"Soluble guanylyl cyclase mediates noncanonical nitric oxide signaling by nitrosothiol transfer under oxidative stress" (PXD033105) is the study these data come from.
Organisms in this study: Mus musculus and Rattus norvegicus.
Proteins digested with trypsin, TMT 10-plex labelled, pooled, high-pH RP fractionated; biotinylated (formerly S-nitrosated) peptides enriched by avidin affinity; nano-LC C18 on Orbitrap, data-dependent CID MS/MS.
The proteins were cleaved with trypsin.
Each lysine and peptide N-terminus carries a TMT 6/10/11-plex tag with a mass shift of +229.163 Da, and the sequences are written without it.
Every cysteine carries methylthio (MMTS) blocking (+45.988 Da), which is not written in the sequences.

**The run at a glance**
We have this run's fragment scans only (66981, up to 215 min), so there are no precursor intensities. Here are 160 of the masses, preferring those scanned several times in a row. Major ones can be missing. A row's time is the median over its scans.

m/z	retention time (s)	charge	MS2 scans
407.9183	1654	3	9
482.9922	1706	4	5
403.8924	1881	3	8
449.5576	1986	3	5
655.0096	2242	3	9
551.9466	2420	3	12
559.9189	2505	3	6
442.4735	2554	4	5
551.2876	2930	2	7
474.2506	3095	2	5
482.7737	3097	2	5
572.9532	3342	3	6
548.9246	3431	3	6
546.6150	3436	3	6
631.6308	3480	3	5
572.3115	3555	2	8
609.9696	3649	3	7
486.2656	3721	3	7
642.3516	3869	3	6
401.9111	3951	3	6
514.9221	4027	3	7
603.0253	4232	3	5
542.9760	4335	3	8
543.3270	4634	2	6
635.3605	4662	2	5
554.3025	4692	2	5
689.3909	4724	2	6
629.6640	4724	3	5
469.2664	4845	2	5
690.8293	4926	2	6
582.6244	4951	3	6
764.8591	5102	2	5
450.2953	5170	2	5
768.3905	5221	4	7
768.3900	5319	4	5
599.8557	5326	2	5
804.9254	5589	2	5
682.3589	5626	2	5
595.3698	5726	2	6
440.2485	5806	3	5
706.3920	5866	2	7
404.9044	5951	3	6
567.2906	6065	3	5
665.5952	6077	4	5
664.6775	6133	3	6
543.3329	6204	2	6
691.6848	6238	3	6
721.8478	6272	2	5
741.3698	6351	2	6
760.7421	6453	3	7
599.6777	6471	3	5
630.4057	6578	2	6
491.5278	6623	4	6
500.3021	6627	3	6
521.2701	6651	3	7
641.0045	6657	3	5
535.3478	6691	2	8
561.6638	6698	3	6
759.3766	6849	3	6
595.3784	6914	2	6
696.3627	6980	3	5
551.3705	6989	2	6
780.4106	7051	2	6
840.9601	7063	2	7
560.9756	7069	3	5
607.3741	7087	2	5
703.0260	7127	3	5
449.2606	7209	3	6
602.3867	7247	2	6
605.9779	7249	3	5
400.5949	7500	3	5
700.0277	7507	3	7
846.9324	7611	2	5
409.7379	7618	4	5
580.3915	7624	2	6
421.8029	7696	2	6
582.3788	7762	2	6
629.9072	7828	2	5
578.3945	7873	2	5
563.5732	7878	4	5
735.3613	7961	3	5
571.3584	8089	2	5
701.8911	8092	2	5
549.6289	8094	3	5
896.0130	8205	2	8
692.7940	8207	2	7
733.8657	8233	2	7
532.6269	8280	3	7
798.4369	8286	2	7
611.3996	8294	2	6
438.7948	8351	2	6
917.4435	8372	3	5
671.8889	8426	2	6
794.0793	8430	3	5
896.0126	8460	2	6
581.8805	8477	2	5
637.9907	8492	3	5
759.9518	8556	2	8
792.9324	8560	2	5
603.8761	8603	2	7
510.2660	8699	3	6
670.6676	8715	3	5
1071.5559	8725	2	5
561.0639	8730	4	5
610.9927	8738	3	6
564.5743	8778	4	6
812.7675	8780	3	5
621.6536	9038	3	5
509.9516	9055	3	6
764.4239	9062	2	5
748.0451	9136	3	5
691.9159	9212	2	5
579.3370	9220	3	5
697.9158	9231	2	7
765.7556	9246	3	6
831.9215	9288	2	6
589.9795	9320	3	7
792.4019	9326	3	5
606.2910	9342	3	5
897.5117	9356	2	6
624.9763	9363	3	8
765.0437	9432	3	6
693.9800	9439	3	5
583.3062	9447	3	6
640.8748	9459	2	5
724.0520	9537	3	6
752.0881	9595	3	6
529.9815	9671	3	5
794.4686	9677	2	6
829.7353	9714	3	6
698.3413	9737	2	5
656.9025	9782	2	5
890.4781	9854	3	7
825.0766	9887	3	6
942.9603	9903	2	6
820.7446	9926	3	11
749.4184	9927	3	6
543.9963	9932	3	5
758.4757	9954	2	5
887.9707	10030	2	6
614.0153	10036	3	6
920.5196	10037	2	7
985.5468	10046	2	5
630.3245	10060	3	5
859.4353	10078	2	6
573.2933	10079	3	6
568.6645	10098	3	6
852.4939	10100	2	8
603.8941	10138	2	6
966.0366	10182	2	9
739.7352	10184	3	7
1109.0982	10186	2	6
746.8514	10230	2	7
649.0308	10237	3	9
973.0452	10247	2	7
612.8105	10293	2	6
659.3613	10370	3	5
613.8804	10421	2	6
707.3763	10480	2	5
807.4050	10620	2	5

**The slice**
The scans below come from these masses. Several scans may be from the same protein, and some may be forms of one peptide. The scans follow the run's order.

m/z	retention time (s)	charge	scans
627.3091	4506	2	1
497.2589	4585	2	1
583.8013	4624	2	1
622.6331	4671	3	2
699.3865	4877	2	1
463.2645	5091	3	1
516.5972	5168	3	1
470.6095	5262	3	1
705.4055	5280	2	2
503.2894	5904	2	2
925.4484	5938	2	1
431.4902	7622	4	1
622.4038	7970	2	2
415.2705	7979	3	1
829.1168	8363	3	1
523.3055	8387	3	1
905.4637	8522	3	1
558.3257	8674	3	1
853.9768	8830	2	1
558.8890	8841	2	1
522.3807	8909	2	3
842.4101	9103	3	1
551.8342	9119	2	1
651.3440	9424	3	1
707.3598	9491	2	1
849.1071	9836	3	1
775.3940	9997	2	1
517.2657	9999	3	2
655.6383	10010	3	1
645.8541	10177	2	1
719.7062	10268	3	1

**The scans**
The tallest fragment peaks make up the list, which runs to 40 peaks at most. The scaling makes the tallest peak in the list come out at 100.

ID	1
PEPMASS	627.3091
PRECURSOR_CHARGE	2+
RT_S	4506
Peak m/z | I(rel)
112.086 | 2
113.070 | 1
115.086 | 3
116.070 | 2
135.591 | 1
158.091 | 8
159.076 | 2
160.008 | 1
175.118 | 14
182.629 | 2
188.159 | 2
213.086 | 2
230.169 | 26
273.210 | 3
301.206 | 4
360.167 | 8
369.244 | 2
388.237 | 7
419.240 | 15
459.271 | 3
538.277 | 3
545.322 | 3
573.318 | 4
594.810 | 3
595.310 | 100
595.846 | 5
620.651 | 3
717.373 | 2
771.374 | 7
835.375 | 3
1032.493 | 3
Proposed peptide: ASANM(ox)DLMR
Match probability: 99%
Also possible: none close
From: Cytosol aminopeptidase (Lap3, Q68FS4, Rattus norvegicus)
Peak assignments: {"112.09": "imm(R-NH3)", "158.09": "y1-NH3", "175.12": "y1", "230.17": "whole tag", "273.21": "a1", "301.21": "b1", "388.24": "b2", "419.24": "y3", "459.27": "b3", "545.32": "a4", "573.32": "b4", "595.31": "parent-CH4SO++", "771.37": "b6-CH4SO", "835.38": "b6"}

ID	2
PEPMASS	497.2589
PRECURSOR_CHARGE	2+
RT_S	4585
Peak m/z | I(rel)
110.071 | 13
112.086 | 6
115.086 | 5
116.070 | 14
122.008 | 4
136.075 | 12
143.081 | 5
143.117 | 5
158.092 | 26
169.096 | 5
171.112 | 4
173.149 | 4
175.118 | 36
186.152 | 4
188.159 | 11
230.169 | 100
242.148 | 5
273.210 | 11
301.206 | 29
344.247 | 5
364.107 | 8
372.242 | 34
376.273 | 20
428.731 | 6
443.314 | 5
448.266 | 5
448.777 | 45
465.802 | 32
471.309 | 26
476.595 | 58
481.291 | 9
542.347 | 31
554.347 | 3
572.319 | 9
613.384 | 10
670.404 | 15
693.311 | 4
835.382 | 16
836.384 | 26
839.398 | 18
Proposed peptide: AAVAAGCR
Match probability: 99%
Also possible: none close
From: Cytosol aminopeptidase (Lap3, Q68FS4, Rattus norvegicus)
Peak assignments: {"112.09": "imm(R-NH3)", "158.09": "y1-NH3", "175.12": "y1", "230.17": "whole tag", "242.15": "int(AVA)", "273.21": "a1", "301.21": "b1", "344.25": "a2", "364.11": "y3-NH3", "372.24": "b2", "443.31": "a3", "471.31": "b3", "542.35": "b4", "613.38": "b5", "670.40": "b6", "693.31": "y7"}

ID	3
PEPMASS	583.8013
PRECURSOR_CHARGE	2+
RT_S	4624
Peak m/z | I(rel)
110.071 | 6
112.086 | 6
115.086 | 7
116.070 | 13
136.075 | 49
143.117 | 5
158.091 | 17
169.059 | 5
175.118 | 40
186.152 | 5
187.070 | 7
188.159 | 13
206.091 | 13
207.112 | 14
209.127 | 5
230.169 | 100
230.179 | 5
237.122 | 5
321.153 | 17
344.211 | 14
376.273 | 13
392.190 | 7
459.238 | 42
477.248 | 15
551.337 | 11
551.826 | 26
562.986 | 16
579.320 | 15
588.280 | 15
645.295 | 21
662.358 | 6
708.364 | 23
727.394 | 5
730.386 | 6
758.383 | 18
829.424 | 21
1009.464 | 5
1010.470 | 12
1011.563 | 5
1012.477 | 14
Proposed peptide: NDEGIAYR
Match probability: 99%
Also possible: none close
From: Peroxiredoxin-2 (Prdx2, P35704, Rattus norvegicus)
Peak assignments: {"112.09": "imm(R-NH3)", "136.08": "imm(Y)", "158.09": "y1-NH3", "169.06": "int(EG-H2O)", "175.12": "y1", "187.07": "int(EG)", "230.17": "whole tag", "321.15": "y2-NH3", "344.21": "b1", "392.19": "y3-NH3", "459.24": "b2", "579.32": "y5", "588.28": "b3", "645.30": "b4", "708.36": "y6", "730.39": "a5", "758.38": "b5", "829.42": "b6"}

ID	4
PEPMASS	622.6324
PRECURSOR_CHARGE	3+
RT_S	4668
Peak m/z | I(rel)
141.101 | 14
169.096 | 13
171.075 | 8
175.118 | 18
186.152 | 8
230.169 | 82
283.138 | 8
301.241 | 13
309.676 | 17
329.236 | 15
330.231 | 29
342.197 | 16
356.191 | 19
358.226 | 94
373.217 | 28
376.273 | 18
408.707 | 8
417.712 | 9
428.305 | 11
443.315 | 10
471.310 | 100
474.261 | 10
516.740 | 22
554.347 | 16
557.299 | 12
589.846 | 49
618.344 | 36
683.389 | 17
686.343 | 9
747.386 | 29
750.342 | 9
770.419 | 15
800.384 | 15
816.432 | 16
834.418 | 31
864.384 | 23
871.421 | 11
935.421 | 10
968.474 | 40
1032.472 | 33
Proposed peptide: QLM(ox)ESPANEM(ox)TPTR
Match probability: 99%
Also possible: none close
From: Cytosol aminopeptidase (Lap3, Q68FS4, Rattus norvegicus)
Peak assignments: {"141.10": "int(PA-CO)", "169.10": "int(PA)", "175.12": "y1", "230.17": "whole tag", "283.14": "int(PAN)", "330.23": "a1", "356.19": "y3-NH3", "358.23": "b1", "373.22": "y3", "443.32": "a2", "471.31": "b2", "474.26": "y4", "516.74": "y9++", "554.35": "b3-CH4SO", "557.30": "y5-CH4SO", "618.34": "b3", "683.39": "b4-CH4SO", "686.34": "y6-CH4SO", "747.39": "b4", "750.34": "y6", "770.42": "b5-CH4SO", "800.38": "y7-CH4SO", "834.42": "b5", "864.38": "y7", "871.42": "y8-CH4SO", "935.42": "y8", "968.47": "y9-CH4SO", "1032.47": "y9"}

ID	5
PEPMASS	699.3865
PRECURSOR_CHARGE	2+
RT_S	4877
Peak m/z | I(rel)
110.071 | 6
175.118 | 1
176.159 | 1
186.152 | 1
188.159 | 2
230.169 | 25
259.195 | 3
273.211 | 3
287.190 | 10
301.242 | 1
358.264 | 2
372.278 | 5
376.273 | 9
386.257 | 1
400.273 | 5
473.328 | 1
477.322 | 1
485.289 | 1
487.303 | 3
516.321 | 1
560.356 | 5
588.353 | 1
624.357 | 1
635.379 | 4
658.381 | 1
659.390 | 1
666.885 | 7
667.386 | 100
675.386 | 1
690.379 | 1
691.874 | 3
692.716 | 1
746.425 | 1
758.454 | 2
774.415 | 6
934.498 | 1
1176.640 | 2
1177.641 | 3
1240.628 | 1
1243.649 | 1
Proposed peptide: GLSTADM(ox)TK
Match probability: 99%
Also possible: none close
From: Cytosol aminopeptidase (Lap3, Q68FS4, Rattus norvegicus)
Peak assignments: {"230.17": "whole tag", "259.20": "a1", "287.19": "b1", "358.26": "y1-H2O", "372.28": "a2", "376.27": "y1", "400.27": "b2", "477.32": "y2", "487.30": "b3", "560.36": "a4", "588.35": "b4", "624.36": "y3", "659.39": "b5", "667.39": "parent-CH4SO++", "675.39": "y4-CH4SO", "690.38": "parent-H2O++", "746.43": "a6", "774.42": "b6", "934.50": "y7-CH4SO"}

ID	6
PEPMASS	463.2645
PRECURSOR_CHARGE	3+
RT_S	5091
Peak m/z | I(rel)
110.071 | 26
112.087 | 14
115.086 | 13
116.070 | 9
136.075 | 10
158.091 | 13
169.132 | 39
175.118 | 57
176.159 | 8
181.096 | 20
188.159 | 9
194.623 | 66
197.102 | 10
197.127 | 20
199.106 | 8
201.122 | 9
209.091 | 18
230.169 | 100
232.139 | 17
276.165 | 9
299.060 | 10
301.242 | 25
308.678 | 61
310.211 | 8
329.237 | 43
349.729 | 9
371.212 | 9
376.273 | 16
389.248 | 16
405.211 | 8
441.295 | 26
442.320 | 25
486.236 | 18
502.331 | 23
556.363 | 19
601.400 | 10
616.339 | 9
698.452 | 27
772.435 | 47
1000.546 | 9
Proposed peptide: VLNTN(deam)IDGRR
Match probability: 99%
Also possible: none close
From: Small ribosomal subunit protein uS13 (Rps18, P62271, Rattus norvegicus)
Peak assignments: {"112.09": "imm(R-NH3)", "158.09": "y1-NH3", "175.12": "y1", "194.62": "y3++", "230.17": "whole tag", "301.24": "a1", "308.68": "y5++", "329.24": "b1", "371.21": "y3-NH3", "442.32": "b2", "486.24": "y4-NH3", "556.36": "b3", "772.44": "b5", "1000.55": "b7"}

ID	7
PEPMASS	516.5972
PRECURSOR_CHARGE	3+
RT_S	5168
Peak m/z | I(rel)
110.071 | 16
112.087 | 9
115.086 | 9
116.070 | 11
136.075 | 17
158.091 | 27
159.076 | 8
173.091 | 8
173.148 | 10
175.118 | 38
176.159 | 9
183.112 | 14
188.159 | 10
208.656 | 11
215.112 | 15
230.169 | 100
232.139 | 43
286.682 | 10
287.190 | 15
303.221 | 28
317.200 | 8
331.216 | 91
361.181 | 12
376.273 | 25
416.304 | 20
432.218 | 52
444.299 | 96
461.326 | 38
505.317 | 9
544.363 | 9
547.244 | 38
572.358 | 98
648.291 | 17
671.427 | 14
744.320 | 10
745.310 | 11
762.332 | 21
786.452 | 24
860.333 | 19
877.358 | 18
Proposed peptide: TIQVDNTDAEGR
Match probability: 99%
Also possible: none close
From: Cytosol aminopeptidase (Lap3, Q68FS4, Rattus norvegicus)
Peak assignments: {"112.09": "imm(R-NH3)", "158.09": "y1-NH3", "175.12": "y1", "215.11": "y2-NH3", "230.17": "whole tag", "232.14": "y2", "303.22": "a1", "331.22": "b1", "361.18": "y3", "416.30": "a2", "432.22": "y4", "444.30": "b2", "544.36": "a3", "547.24": "y5", "572.36": "b3", "648.29": "y6", "671.43": "b4", "744.32": "y7-H2O", "745.31": "y7-NH3", "762.33": "y7", "786.45": "b5", "860.33": "y8-NH3", "877.36": "y8"}

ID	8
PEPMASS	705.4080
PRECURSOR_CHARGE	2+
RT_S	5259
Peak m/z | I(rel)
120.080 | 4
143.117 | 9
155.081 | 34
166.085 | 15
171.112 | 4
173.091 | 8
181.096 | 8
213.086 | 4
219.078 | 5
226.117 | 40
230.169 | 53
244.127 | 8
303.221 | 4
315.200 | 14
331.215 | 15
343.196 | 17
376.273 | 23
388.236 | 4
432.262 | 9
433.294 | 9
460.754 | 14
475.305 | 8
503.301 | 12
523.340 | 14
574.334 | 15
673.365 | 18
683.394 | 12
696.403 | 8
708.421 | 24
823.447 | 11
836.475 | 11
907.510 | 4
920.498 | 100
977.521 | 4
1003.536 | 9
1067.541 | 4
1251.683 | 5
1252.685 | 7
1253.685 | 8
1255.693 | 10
Proposed peptide: TTAAFQQGK
Match probability: 99%
Also possible: none close
From: U1 small nuclear ribonucleoprotein C (Snrpc, D3ZCL3, Rattus norvegicus)
Peak assignments: {"120.08": "imm(F)", "226.12": "int(TAA-H2O)", "230.17": "whole tag", "244.13": "int(TAA)", "303.22": "a1", "331.22": "b1", "376.27": "y1", "432.26": "b2", "433.29": "y2", "475.31": "a3", "503.30": "b3", "574.33": "b4", "696.40": "parent-H2O++", "836.48": "y5", "907.51": "y6", "977.52": "b7"}

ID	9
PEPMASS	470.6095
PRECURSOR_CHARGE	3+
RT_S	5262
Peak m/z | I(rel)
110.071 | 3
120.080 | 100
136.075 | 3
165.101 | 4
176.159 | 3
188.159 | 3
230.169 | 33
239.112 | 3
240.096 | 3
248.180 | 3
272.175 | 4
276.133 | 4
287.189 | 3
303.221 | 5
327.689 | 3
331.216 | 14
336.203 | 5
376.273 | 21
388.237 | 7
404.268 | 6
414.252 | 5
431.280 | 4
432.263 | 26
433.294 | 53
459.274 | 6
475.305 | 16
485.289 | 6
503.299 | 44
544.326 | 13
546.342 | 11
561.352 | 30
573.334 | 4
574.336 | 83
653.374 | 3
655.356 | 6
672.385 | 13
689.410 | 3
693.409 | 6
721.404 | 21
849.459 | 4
Same neutral mass as scan 8, in a different charge state and at about the same time. The peaks in common include scan 8's b1, b2, b3, b4, y1 and y2.
Proposed peptide: TTAAFQQGK
Match probability: 99%
Also possible: none close
From: U1 small nuclear ribonucleoprotein C (Snrpc, D3ZCL3, Rattus norvegicus)
Peak assignments: {"120.08": "imm(F)", "230.17": "whole tag", "276.13": "int(FQ)", "303.22": "a1", "331.22": "b1", "376.27": "y1", "404.27": "a2", "414.25": "b2-H2O", "432.26": "b2", "433.29": "y2", "475.31": "a3", "485.29": "b3-H2O", "503.30": "b3", "544.33": "y3-NH3", "546.34": "a4", "561.35": "y3", "574.34": "b4", "672.39": "y4-NH3", "689.41": "y4", "693.41": "a5", "721.40": "b5", "849.46": "b6"}

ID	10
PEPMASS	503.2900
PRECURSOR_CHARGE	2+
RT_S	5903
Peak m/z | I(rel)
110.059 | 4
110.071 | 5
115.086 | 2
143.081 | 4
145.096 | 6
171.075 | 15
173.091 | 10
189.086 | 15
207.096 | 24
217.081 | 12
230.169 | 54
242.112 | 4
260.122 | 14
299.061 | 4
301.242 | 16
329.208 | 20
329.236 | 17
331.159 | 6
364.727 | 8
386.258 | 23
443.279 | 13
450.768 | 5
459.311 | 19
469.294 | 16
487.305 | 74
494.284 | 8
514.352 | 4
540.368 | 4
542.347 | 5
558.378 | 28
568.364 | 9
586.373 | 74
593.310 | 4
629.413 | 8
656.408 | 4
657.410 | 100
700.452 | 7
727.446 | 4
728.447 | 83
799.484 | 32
Proposed peptide: VGTVAAATS
Match probability: 99%
Also possible: none close
From: Polyadenylate-binding protein (Pabpc4, G3V9N0, Rattus norvegicus)
Peak assignments: {"115.09": "int(AA-CO)", "143.08": "int(AA)", "145.10": "int(AT-CO)", "173.09": "int(AT)", "189.09": "y2-H2O", "207.10": "y2", "230.17": "whole tag", "260.12": "y3-H2O", "301.24": "a1", "329.24": "b1", "331.16": "y4-H2O", "386.26": "b2", "459.31": "a3", "469.29": "b3-H2O", "487.31": "b3", "494.28": "parent-H2O++", "558.38": "a4", "568.36": "b4-H2O", "586.37": "b4", "629.41": "a5", "657.41": "b5", "700.45": "a6", "728.45": "b6", "799.48": "b7"}

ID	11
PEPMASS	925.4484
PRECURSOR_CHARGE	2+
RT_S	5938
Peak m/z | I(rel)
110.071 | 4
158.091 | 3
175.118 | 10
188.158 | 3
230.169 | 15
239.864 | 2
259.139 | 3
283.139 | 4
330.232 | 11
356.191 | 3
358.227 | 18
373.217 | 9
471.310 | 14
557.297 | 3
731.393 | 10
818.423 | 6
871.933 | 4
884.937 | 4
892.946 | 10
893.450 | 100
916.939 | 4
Compared with scan 4, this peptide measures about 15.99 Da lighter. The peaks in common include that scan's b1, b2, y1 and y3. Shifted by that mass: scan 4's b4 to 731.39, b5 to 818.42.
Proposed peptide: QLMESPANEM(ox)TPTR
Match probability: 90%
Also possible: none close
From: Cytosol aminopeptidase (Lap3, Q68FS4, Rattus norvegicus)
Peak assignments: {"158.09": "y1-NH3", "175.12": "y1", "230.17": "whole tag", "259.14": "y2-NH3", "283.14": "int(PAN)", "330.23": "a1", "356.19": "y3-NH3", "358.23": "b1", "373.22": "y3", "471.31": "b2", "731.39": "b4", "818.42": "b5", "893.45": "parent-CH4SO++", "916.94": "parent-NH3++"}

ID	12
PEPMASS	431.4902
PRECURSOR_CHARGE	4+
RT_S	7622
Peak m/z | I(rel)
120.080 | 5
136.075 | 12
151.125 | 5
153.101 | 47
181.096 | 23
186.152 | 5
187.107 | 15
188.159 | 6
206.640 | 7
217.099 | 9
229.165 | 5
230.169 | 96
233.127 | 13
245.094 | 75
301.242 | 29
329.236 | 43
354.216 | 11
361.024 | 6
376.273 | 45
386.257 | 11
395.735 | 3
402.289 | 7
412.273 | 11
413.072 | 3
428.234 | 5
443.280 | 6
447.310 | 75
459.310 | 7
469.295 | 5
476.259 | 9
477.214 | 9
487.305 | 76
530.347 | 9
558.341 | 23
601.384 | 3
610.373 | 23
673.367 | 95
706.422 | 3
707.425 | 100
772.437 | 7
Proposed peptide: VTGADVPM(ox)PYAK
Match probability: 99%
Also possible: none close
From: Pyruvate dehydrogenase E1 component subunit beta, mitochondrial (Pdhb, P49432, Rattus norvegicus)
Peak assignments: {"136.08": "imm(Y)", "217.10": "int(PM(ox)-CO)", "230.17": "whole tag", "245.09": "int(PM(ox))", "301.24": "a1", "329.24": "b1", "354.22": "y4++", "376.27": "y1", "402.29": "a2", "412.27": "b2-H2O", "447.31": "y2", "459.31": "a3", "469.30": "b3-H2O", "476.26": "y6++", "487.31": "b3", "530.35": "a4", "558.34": "b4", "610.37": "y3", "673.37": "b5", "707.43": "y4", "772.44": "b6"}

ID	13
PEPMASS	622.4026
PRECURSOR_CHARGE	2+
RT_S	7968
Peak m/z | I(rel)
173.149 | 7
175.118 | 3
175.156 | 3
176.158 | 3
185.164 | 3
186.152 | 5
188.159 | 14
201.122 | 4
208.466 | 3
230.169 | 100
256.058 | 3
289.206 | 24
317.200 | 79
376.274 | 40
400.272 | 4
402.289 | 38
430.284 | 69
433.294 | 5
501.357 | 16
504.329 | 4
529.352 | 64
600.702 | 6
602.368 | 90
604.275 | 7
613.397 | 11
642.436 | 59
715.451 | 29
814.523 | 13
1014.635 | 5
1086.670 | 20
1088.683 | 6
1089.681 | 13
Proposed peptide: SLVIPEK
Match probability: 95%
Also possible: none close
From: Small ribosomal subunit protein uS13 (Rps18, P62271, Rattus norvegicus)
Peak assignments: {"230.17": "whole tag", "289.21": "a1", "317.20": "b1", "376.27": "y1", "402.29": "a2", "430.28": "b2", "501.36": "a3", "529.35": "b3", "602.37": "y3", "613.40": "parent-H2O++", "642.44": "b4", "715.45": "y4", "814.52": "y5"}

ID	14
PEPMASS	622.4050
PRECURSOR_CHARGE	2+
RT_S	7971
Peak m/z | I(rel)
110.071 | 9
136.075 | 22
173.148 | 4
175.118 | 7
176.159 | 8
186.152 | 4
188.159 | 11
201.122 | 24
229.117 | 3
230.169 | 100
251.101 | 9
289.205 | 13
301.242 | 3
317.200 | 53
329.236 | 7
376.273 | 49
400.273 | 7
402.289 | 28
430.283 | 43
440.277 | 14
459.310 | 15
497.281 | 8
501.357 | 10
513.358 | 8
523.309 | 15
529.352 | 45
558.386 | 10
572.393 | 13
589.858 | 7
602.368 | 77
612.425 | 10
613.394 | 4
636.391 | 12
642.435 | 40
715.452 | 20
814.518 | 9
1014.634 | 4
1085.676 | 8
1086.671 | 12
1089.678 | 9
Same precursor as scan 13 and at about the same time. Recurring here: that scan's b1, b2, b3, b4, y1, y3, y4 and y5.
Proposed peptide: SLVIPEK
Match probability: 95%
Also possible: none close
From: Small ribosomal subunit protein uS13 (Rps18, P62271, Rattus norvegicus)
Peak assignments: {"230.17": "whole tag", "289.21": "a1", "317.20": "b1", "376.27": "y1", "402.29": "a2", "430.28": "b2", "501.36": "a3", "529.35": "b3", "602.37": "y3", "613.39": "parent-H2O++", "642.44": "b4", "715.45": "y4", "814.52": "y5"}

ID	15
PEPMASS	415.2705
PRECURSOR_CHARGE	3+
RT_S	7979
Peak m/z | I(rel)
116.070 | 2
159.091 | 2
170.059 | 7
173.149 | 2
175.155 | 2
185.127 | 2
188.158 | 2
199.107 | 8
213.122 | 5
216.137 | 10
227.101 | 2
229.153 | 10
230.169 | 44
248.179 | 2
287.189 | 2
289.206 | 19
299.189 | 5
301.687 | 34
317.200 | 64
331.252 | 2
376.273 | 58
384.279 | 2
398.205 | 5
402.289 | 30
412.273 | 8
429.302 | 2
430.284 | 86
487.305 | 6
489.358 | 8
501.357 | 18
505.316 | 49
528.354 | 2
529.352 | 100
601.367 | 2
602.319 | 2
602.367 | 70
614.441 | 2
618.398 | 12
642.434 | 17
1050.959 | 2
Same neutral mass as scan 13, in a different charge state and at about the same time. The peaks in common include that scan's b1, b2, b3, b4, y1 and y3.
Proposed peptide: SLVIPEK
Match probability: 98%
Also possible: none close
From: Small ribosomal subunit protein uS13 (Rps18, P62271, Rattus norvegicus)
Peak assignments: {"199.11": "int(PE-CO)", "227.10": "int(PE)", "230.17": "whole tag", "289.21": "a1", "301.69": "y3++", "317.20": "b1", "376.27": "y1", "402.29": "a2", "412.27": "b2-H2O", "430.28": "b2", "487.31": "y2-H2O", "501.36": "a3", "505.32": "y2", "529.35": "b3", "602.37": "y3", "614.44": "a4", "642.43": "b4"}

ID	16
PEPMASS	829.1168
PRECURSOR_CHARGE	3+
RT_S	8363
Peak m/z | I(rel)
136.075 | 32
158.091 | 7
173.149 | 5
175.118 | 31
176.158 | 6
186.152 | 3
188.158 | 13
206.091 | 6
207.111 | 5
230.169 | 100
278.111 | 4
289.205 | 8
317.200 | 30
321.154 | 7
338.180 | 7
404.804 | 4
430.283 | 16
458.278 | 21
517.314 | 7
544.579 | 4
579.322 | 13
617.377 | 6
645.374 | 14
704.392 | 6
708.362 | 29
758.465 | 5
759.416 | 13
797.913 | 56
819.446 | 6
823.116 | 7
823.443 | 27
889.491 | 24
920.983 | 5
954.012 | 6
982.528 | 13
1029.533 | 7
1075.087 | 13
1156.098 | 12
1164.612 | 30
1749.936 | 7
Compared with scan 3, the neutral mass is about 1318.74 Da heavier. Recurring here: scan 3's y1, y5 and y6.
Proposed peptide: SLSQNYGVLKNDEGIAYR
Match probability: 99%
Also possible: none close
From: Peroxiredoxin-2 (Prdx2, P35704, Rattus norvegicus)
Peak assignments: {"136.08": "imm(Y)", "158.09": "y1-NH3", "175.12": "y1", "230.17": "whole tag", "278.11": "int(NY)", "289.21": "a1", "317.20": "b1", "321.15": "y2-NH3", "338.18": "y2", "430.28": "b2", "517.31": "b3", "579.32": "y5", "617.38": "a4", "645.37": "b4", "704.39": "y10++", "708.36": "y6", "759.42": "b5", "823.12": "parent-H2O+++", "823.44": "parent-NH3+++", "889.49": "b12++", "920.98": "y14++", "954.01": "b13++", "982.53": "b14++"}

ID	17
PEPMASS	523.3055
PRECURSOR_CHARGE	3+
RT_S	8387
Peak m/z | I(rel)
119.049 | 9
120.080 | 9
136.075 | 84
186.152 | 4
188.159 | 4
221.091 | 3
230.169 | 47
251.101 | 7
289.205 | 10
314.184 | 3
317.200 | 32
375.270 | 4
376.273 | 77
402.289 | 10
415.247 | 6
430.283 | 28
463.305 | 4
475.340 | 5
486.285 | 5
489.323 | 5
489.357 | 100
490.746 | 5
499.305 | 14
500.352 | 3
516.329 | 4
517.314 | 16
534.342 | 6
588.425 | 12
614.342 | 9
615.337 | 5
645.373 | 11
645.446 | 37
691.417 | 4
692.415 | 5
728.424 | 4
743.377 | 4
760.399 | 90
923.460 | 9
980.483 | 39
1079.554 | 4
Compared with scan 16, this peptide measures about 917.43 Da lighter. Shared peaks include scan 16's b1, b2, b3 and b4.
Proposed peptide: SLSQN(deam)YGVLK
Match probability: 95%
Also possible: none close
From: Peroxiredoxin-2 (Prdx2, P35704, Rattus norvegicus)
Peak assignments: {"136.08": "imm(Y)", "221.09": "int(YG)", "230.17": "whole tag", "289.21": "a1", "317.20": "b1", "376.27": "y1", "402.29": "a2", "430.28": "b2", "489.32": "a3", "489.36": "y2", "499.31": "b3-H2O", "517.31": "b3", "588.43": "y3", "645.37": "b4", "645.45": "y4", "743.38": "b5-NH3", "760.40": "b5", "923.46": "b6", "980.48": "b7", "1079.55": "b8"}

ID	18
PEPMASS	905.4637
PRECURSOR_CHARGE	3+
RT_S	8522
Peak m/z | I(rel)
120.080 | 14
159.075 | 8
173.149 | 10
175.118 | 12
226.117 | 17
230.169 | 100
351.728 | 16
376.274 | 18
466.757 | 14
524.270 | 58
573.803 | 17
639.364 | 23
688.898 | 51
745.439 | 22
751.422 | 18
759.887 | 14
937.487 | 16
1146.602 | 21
Proposed peptide: DKDDDVPQFTSAGENFNK
Match probability: 90%
Also possible: none close
From: Cytosol aminopeptidase (Lap3, Q68FS4, Rattus norvegicus)
Peak assignments: {"120.08": "imm(F)", "159.08": "int(SA)", "226.12": "int(PQ)", "230.17": "whole tag", "351.73": "b2++", "376.27": "y1", "466.76": "b4++", "524.27": "b5++", "573.80": "b6++", "751.42": "y4", "759.89": "b9++", "937.49": "y6", "1146.60": "b6"}

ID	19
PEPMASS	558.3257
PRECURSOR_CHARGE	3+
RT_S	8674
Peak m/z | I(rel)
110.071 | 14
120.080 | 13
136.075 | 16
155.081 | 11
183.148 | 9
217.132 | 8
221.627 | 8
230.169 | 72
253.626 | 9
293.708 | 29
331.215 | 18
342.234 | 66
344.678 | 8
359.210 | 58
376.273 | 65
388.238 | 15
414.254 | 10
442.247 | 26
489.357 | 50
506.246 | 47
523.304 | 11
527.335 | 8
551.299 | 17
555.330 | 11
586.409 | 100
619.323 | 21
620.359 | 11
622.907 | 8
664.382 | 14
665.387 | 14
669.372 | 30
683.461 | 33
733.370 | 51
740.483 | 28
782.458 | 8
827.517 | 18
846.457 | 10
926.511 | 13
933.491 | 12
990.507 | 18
Proposed peptide: EM(ox)LNISGPPLK
Match probability: 99%
Also possible: none close
From: Cytosol aminopeptidase (Lap3, Q68FS4, Rattus norvegicus)
Peak assignments: {"155.08": "int(GP)", "230.17": "whole tag", "293.71": "y3++", "331.22": "a1", "342.23": "y4++", "359.21": "b1", "376.27": "y1", "442.25": "b2-CH4SO", "489.36": "y2", "506.25": "b2", "555.33": "b3-CH4SO", "586.41": "y3", "619.32": "b3", "669.37": "b4-CH4SO", "683.46": "y4", "733.37": "b4", "740.48": "y5", "782.46": "b5-CH4SO", "827.52": "y6", "846.46": "b5", "926.51": "b7-CH4SO", "933.49": "b6", "990.51": "b7"}

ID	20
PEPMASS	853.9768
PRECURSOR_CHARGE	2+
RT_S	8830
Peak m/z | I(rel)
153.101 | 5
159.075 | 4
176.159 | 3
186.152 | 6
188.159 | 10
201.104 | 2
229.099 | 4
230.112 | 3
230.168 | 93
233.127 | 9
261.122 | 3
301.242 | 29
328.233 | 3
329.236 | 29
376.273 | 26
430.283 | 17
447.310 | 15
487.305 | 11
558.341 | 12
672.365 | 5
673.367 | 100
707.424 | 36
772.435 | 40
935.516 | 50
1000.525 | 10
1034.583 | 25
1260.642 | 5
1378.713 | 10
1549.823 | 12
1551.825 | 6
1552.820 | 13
Compared with scan 12, this peptide measures about 15.99 Da lighter. The peaks in common include that scan's b1, b3, b4, b5, b6, y1, y2 and y4.
Proposed peptide: VTGADVPMPYAK
Match probability: 99%
Also possible: none close
From: Pyruvate dehydrogenase E1 component subunit beta, mitochondrial (Pdhb, P49432, Rattus norvegicus)
Peak assignments: {"159.08": "int(TG)", "201.10": "int(PM-CO)", "229.10": "int(PM)", "230.11": "int(TGA)", "230.17": "whole tag", "233.13": "int(PY-CO)", "261.12": "int(PY)", "301.24": "a1", "329.24": "b1", "376.27": "y1", "430.28": "b2", "447.31": "y2", "487.31": "b3", "558.34": "b4", "673.37": "b5", "707.42": "y4", "772.44": "b6", "935.52": "y6", "1000.53": "b8", "1034.58": "y7", "1260.64": "b10", "1378.71": "y11"}

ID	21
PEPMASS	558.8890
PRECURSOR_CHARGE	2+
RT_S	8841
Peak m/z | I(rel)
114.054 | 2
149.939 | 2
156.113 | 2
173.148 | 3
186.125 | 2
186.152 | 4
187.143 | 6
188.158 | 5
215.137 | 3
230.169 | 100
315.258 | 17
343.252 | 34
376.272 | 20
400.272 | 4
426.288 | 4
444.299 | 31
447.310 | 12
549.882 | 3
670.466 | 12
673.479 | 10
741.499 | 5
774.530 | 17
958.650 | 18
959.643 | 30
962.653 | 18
Proposed peptide: not identified

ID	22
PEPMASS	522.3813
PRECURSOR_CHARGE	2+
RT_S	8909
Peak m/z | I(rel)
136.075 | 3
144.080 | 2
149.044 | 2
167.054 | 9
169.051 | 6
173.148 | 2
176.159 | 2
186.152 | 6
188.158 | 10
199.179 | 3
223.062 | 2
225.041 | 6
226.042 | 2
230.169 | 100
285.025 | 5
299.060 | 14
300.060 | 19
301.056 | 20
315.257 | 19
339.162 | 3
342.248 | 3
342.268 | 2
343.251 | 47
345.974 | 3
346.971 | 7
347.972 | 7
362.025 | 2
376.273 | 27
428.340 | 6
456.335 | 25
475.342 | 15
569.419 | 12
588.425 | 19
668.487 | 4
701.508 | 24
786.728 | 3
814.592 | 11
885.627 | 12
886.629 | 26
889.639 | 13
Proposed peptide: no reliable match

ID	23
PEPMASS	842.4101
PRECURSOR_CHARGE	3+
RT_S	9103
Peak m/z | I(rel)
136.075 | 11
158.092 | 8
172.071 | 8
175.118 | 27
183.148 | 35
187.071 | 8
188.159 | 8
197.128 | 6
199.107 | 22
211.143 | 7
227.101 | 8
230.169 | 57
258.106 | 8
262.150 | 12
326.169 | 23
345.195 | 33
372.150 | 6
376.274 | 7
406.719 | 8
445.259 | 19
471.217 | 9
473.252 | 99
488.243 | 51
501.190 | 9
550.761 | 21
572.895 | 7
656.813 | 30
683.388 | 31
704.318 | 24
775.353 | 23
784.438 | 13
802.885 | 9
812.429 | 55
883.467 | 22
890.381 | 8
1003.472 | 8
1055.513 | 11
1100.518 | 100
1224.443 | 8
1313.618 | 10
Proposed peptide: DQPLEADGQELPLDASEPESR
Match probability: 99%
Also possible: none close
From: Calcium/calmodulin-dependent protein kinase kinase 2 (Camkk2, O88831, Rattus norvegicus)
Peak assignments: {"158.09": "y1-NH3", "175.12": "y1", "183.15": "int(PL-CO)", "187.07": "int(AD)", "199.11": "int(EP-CO)", "211.14": "int(PL)", "227.10": "int(EP)", "230.17": "whole tag", "258.11": "int(QE)", "262.15": "y2", "326.17": "int(PLD)", "345.20": "b1", "372.15": "int(ADGQ)", "445.26": "a2", "471.22": "y4-NH3", "473.25": "b2", "488.24": "y4", "550.76": "y10++", "683.39": "b4", "704.32": "y6", "775.35": "y7", "784.44": "a5", "812.43": "b5", "883.47": "b6", "890.38": "y8", "1003.47": "y9", "1055.51": "b8", "1100.52": "y10"}

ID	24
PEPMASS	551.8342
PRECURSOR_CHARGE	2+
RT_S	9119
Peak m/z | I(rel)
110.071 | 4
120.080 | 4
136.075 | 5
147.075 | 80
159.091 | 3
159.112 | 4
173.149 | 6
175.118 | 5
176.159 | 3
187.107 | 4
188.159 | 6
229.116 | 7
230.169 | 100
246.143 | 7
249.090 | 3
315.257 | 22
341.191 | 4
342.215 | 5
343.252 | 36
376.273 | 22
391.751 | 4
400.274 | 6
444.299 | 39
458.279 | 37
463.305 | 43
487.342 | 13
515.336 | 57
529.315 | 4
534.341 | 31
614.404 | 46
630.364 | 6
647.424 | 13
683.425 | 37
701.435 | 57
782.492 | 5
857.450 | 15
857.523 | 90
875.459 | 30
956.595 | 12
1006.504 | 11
Proposed peptide: no confident match

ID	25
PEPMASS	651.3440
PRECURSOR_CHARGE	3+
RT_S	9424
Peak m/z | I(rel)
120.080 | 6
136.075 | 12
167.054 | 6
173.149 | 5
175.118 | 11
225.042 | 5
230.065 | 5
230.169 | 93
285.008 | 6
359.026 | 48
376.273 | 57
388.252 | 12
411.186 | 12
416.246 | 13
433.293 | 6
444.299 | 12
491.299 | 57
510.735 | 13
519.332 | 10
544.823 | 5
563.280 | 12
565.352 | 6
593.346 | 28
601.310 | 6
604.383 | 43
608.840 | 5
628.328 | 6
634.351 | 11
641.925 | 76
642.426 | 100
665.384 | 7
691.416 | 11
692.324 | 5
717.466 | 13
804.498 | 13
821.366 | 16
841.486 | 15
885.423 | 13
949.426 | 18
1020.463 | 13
Proposed peptide: WM(ox)EEQAQSLIDK
Match probability: 99%
Also possible: none close
From: U1 small nuclear ribonucleoprotein C (Snrpc, D3ZCL3, Rattus norvegicus)
Peak assignments: {"230.17": "whole tag", "376.27": "y1", "388.25": "a1", "416.25": "b1", "491.30": "y2", "563.28": "b2", "604.38": "y3", "628.33": "b3-CH4SO", "692.32": "b3", "717.47": "y4", "804.50": "y5", "821.37": "b4", "885.42": "b5-CH4SO", "949.43": "b5", "1020.46": "b6"}

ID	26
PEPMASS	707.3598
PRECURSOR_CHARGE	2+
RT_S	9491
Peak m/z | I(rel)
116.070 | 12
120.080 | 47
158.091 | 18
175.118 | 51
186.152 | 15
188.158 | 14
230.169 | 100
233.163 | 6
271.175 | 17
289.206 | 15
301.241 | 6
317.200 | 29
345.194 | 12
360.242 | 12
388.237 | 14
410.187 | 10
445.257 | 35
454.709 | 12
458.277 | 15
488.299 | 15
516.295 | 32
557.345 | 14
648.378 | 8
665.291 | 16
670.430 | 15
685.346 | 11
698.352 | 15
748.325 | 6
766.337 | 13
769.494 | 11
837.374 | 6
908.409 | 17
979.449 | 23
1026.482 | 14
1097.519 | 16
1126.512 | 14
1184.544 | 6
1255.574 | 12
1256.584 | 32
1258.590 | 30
Proposed peptide: SAGACTAAAFLR
Match probability: 99%
Also possible: none close
From: Cytosol aminopeptidase (Lap3, Q68FS4, Rattus norvegicus)
Peak assignments: {"120.08": "imm(F)", "158.09": "y1-NH3", "175.12": "y1", "230.17": "whole tag", "271.18": "y2-NH3", "289.21": "a1", "317.20": "b1", "360.24": "a2", "388.24": "b2", "445.26": "b3", "488.30": "a4", "516.30": "b4", "648.38": "y6", "665.29": "b5", "698.35": "parent-H2O++", "748.33": "b6-H2O", "766.34": "b6", "837.37": "b7", "908.41": "b8", "979.45": "b9", "1026.48": "y10", "1097.52": "y11", "1126.51": "b10"}

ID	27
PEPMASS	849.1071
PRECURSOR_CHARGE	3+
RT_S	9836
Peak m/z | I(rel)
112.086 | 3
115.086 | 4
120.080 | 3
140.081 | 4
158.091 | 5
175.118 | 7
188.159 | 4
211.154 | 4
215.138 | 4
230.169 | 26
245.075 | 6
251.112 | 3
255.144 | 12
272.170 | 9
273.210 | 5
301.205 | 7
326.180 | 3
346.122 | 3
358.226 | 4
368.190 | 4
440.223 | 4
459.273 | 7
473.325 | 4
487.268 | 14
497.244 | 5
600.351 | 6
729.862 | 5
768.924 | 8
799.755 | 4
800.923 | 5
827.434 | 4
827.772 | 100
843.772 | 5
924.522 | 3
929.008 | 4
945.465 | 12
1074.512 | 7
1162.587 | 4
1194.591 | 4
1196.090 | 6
Proposed peptide: AGELTEDEVERVITIM(ox)QNPR
Match probability: 90%
Also possible: none close
From: Small ribosomal subunit protein uS13 (Rps18, P62271, Rattus norvegicus)
Peak assignments: {"112.09": "imm(R-NH3)", "158.09": "y1-NH3", "175.12": "y1", "230.17": "whole tag", "255.14": "y2-NH3", "272.17": "y2", "273.21": "a1", "301.21": "b1", "346.12": "int(TED)", "358.23": "b2", "459.27": "a3", "487.27": "b3", "497.24": "y4-NH3", "600.35": "b4", "729.86": "b11++", "768.92": "y13-CH4SO++", "800.92": "y13++", "827.77": "parent-CH4SO+++", "924.52": "y8-CH4SO", "945.47": "b7", "1074.51": "b8"}

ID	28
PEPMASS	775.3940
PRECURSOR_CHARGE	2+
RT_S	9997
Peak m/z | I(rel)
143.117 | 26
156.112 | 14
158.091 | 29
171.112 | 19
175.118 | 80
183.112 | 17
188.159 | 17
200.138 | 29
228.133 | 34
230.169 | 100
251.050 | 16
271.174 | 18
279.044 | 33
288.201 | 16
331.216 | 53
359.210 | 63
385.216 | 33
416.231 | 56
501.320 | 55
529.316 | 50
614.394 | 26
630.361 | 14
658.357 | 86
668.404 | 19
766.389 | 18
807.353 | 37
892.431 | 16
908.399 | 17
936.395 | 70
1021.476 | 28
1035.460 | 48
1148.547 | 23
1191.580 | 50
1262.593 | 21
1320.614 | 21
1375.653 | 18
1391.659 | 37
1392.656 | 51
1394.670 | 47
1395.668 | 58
Proposed peptide: EGIECEVINLR
Match probability: 99%
Also possible: none close
From: Pyruvate dehydrogenase E1 component subunit beta, mitochondrial (Pdhb, P49432, Rattus norvegicus)
Peak assignments: {"143.12": "int(GI-CO)", "158.09": "y1-NH3", "171.11": "int(GI)", "175.12": "y1", "200.14": "int(IN-CO)", "228.13": "int(IN)", "230.17": "whole tag", "251.05": "int(EC-CO)", "271.17": "y2-NH3", "279.04": "int(EC)", "288.20": "y2", "331.22": "a1", "359.21": "b1", "385.22": "y3-NH3", "416.23": "b2", "501.32": "a3", "529.32": "b3", "614.39": "y5", "630.36": "a4", "658.36": "b4", "766.39": "parent-H2O++", "807.35": "b5", "892.43": "y7", "908.40": "a6", "936.40": "b6", "1021.48": "y8", "1035.46": "b7", "1148.55": "b8", "1191.58": "y10", "1262.59": "b9"}

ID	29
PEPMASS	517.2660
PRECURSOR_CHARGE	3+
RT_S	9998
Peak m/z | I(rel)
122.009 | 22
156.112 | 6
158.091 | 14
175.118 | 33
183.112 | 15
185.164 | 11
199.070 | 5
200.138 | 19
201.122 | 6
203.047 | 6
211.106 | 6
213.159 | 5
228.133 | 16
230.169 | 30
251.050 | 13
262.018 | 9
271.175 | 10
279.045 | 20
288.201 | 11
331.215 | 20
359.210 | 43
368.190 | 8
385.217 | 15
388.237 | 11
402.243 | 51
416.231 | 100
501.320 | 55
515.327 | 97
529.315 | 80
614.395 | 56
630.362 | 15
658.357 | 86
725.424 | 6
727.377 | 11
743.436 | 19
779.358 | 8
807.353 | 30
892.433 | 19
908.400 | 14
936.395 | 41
Same neutral mass as scan 28, in a different charge state and at about the same time. Shared peaks include scan 28's b3, b4, b5, b6, y1, y2, y5 and y7.
Proposed peptide: EGIECEVINLR
Match probability: 99%
Also possible: none close
From: Pyruvate dehydrogenase E1 component subunit beta, mitochondrial (Pdhb, P49432, Rattus norvegicus)
Peak assignments: {"158.09": "y1-NH3", "175.12": "y1", "185.16": "int(VI-CO)", "200.14": "int(IN-CO)", "213.16": "int(VI)", "228.13": "int(IN)", "230.17": "whole tag", "251.05": "int(EC-CO)", "271.18": "y2-NH3", "279.05": "int(EC)", "288.20": "y2", "331.22": "a1", "359.21": "b1", "385.22": "y3-NH3", "388.24": "a2", "402.24": "y3", "416.23": "b2", "501.32": "a3", "515.33": "y4", "529.32": "b3", "614.40": "y5", "630.36": "a4", "658.36": "b4", "725.42": "y6-H2O", "743.44": "y6", "779.36": "a5", "807.35": "b5", "892.43": "y7", "908.40": "a6", "936.40": "b6"}

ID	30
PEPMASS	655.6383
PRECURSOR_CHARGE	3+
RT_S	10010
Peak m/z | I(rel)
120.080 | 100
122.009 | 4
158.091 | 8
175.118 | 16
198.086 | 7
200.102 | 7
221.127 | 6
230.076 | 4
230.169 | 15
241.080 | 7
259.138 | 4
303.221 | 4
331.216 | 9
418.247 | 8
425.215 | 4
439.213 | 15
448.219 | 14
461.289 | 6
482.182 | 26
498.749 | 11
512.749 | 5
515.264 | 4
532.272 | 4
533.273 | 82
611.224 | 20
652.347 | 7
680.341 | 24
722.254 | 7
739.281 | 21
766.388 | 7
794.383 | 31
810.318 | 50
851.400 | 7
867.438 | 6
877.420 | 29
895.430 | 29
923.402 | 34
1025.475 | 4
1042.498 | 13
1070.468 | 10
Proposed peptide: TSDFNTFLAQEGCTR
Match probability: 99%
Also possible: none close
From: Cysteine and histidine-rich domain-containing protein 1 (Chordc1, D4A4T9, Rattus norvegicus)
Peak assignments: {"120.08": "imm(F)", "158.09": "y1-NH3", "175.12": "y1", "200.10": "int(AQ)", "230.17": "whole tag", "259.14": "y2-NH3", "303.22": "a1", "331.22": "b1", "418.25": "b2", "482.18": "y4", "515.26": "b3-H2O", "533.27": "b3", "611.22": "y5", "652.35": "a4", "680.34": "b4", "722.25": "y6-NH3", "739.28": "y6", "766.39": "a5", "794.38": "b5", "810.32": "y7", "867.44": "a6", "877.42": "b6-H2O", "895.43": "b6", "923.40": "y8", "1025.48": "b7-NH3", "1042.50": "b7", "1070.47": "y9"}

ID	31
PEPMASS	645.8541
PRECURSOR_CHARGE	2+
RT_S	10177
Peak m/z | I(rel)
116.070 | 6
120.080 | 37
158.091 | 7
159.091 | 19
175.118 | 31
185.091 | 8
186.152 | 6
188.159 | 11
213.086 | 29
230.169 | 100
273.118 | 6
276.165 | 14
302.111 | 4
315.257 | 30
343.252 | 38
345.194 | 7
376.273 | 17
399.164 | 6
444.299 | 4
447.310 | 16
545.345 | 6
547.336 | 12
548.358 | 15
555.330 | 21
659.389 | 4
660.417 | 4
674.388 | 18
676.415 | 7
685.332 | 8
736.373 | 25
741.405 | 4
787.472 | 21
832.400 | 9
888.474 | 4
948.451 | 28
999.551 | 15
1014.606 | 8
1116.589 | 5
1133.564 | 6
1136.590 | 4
Proposed peptide: IPDWFLDR
Match probability: 98%
Also possible: none close
From: Small ribosomal subunit protein uS13 (Rps18, P62271, Rattus norvegicus) (or a close relative)
Peak assignments: {"120.08": "imm(F)", "158.09": "y1-NH3", "159.09": "imm(W)", "175.12": "y1", "185.09": "int(PD-CO)", "213.09": "int(PD)", "230.17": "whole tag", "273.12": "y2-NH3", "302.11": "int(DW)", "315.26": "a1", "343.25": "b1", "399.16": "int(PDW)", "555.33": "b3", "736.37": "y5", "741.41": "b4", "888.47": "b5", "948.45": "y7", "1116.59": "b7"}

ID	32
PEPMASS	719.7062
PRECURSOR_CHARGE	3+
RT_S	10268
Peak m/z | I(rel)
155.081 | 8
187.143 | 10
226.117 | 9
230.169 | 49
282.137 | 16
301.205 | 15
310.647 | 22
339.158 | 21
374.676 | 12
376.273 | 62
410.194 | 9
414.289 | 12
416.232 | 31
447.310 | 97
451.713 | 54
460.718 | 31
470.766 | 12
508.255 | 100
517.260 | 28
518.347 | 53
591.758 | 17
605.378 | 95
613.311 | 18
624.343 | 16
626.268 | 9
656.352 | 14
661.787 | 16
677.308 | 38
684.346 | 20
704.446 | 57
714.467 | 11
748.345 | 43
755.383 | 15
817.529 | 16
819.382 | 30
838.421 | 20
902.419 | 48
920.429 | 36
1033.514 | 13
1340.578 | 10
Proposed peptide: ADM(ox)GGAATICSAIVSAAK
Match probability: 99%
Also possible: none close
From: Cytosol aminopeptidase (Lap3, Q68FS4, Rattus norvegicus)
Peak assignments: {"230.17": "whole tag", "301.21": "b1", "376.27": "y1", "416.23": "b2", "447.31": "y2", "518.35": "y3", "605.38": "y4", "613.31": "b5-CH4SO", "677.31": "b5", "684.35": "b6-CH4SO", "704.45": "y5", "748.35": "b6", "755.38": "b7-CH4SO", "817.53": "y6", "819.38": "b7", "902.42": "b8-H2O", "920.43": "b8", "1033.51": "b9", "1340.58": "b12"}

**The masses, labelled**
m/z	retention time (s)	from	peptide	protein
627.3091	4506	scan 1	ASANM(ox)DLMR	Lap3
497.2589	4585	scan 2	AAVAAGCR	Lap3
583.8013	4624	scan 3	NDEGIAYR	Prdx2
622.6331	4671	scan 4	QLM(ox)ESPANEM(ox)TPTR	Lap3
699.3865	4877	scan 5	GLSTADM(ox)TK	Lap3
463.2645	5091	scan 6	VLNTN(deam)IDGRR	Rps18
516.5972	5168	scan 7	TIQVDNTDAEGR	Lap3
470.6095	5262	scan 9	TTAAFQQGK	Snrpc
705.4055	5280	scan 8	TTAAFQQGK	Snrpc
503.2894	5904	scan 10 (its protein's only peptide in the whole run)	VGTVAAATS	Pabpc4 (rests on one peptide)
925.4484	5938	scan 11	QLMESPANEM(ox)TPTR	Lap3
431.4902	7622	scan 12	VTGADVPM(ox)PYAK	Pdhb
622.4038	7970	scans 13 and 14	SLVIPEK	Rps18
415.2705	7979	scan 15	SLVIPEK	Rps18
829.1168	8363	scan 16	SLSQNYGVLKNDEGIAYR	Prdx2
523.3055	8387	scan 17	SLSQN(deam)YGVLK	Prdx2
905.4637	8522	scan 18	DKDDDVPQFTSAGENFNK	Lap3
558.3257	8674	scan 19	EM(ox)LNISGPPLK	Lap3
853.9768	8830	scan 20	VTGADVPMPYAK	Pdhb
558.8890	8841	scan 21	unassigned	-
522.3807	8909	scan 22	unassigned	-
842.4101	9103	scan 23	DQPLEADGQELPLDASEPESR	Camkk2
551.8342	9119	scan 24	unassigned	-
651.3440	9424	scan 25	WM(ox)EEQAQSLIDK	Snrpc
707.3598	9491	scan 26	SAGACTAAAFLR	Lap3
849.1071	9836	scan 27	AGELTEDEVERVITIM(ox)QNPR	Rps18
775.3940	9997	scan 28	EGIECEVINLR	Pdhb
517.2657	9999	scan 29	EGIECEVINLR	Pdhb
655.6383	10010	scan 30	TSDFNTFLAQEGCTR	Chordc1
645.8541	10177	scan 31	IPDWFLDR	Rps18 (or a close relative)
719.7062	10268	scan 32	ADM(ox)GGAATICSAIVSAAK	Lap3

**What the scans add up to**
- Scans 1, 2, 4, 5, 7, 11, 18, 19, 26 and 32: 9 peptides of Cytosol aminopeptidase (Lap3, Q68FS4, Rattus norvegicus). These scans cover residues 26-34, 44-61, 69-79, 123-130, 201-214, 295-321, 357-368 and 458-469 of its 519 residues.
- Scans 3, 16 and 17: 3 peptides of Peroxiredoxin-2 (Prdx2, P35704, Rattus norvegicus). These scans cover residues 110-127 of its 198 residues.
- Scans 6, 13, 14, 15, 27 and 31: 4 peptides of Small ribosomal subunit protein uS13 (Rps18, P62271, Rattus norvegicus). These scans cover residues 2-8, 15-24, 56-75 and 79-86 of its 152 residues. 1 of the peptides could also come from a close relative.
- Scans 8, 9 and 25: 2 peptides of U1 small nuclear ribonucleoprotein C (Snrpc, D3ZCL3, Rattus norvegicus). These scans cover residues 41-61 of its 159 residues.
- Scans 12, 20, 28 and 29: 2 peptides of Pyruvate dehydrogenase E1 component subunit beta, mitochondrial (Pdhb, P49432, Rattus norvegicus). These scans cover residues 259-269 and 325-336 of its 359 residues.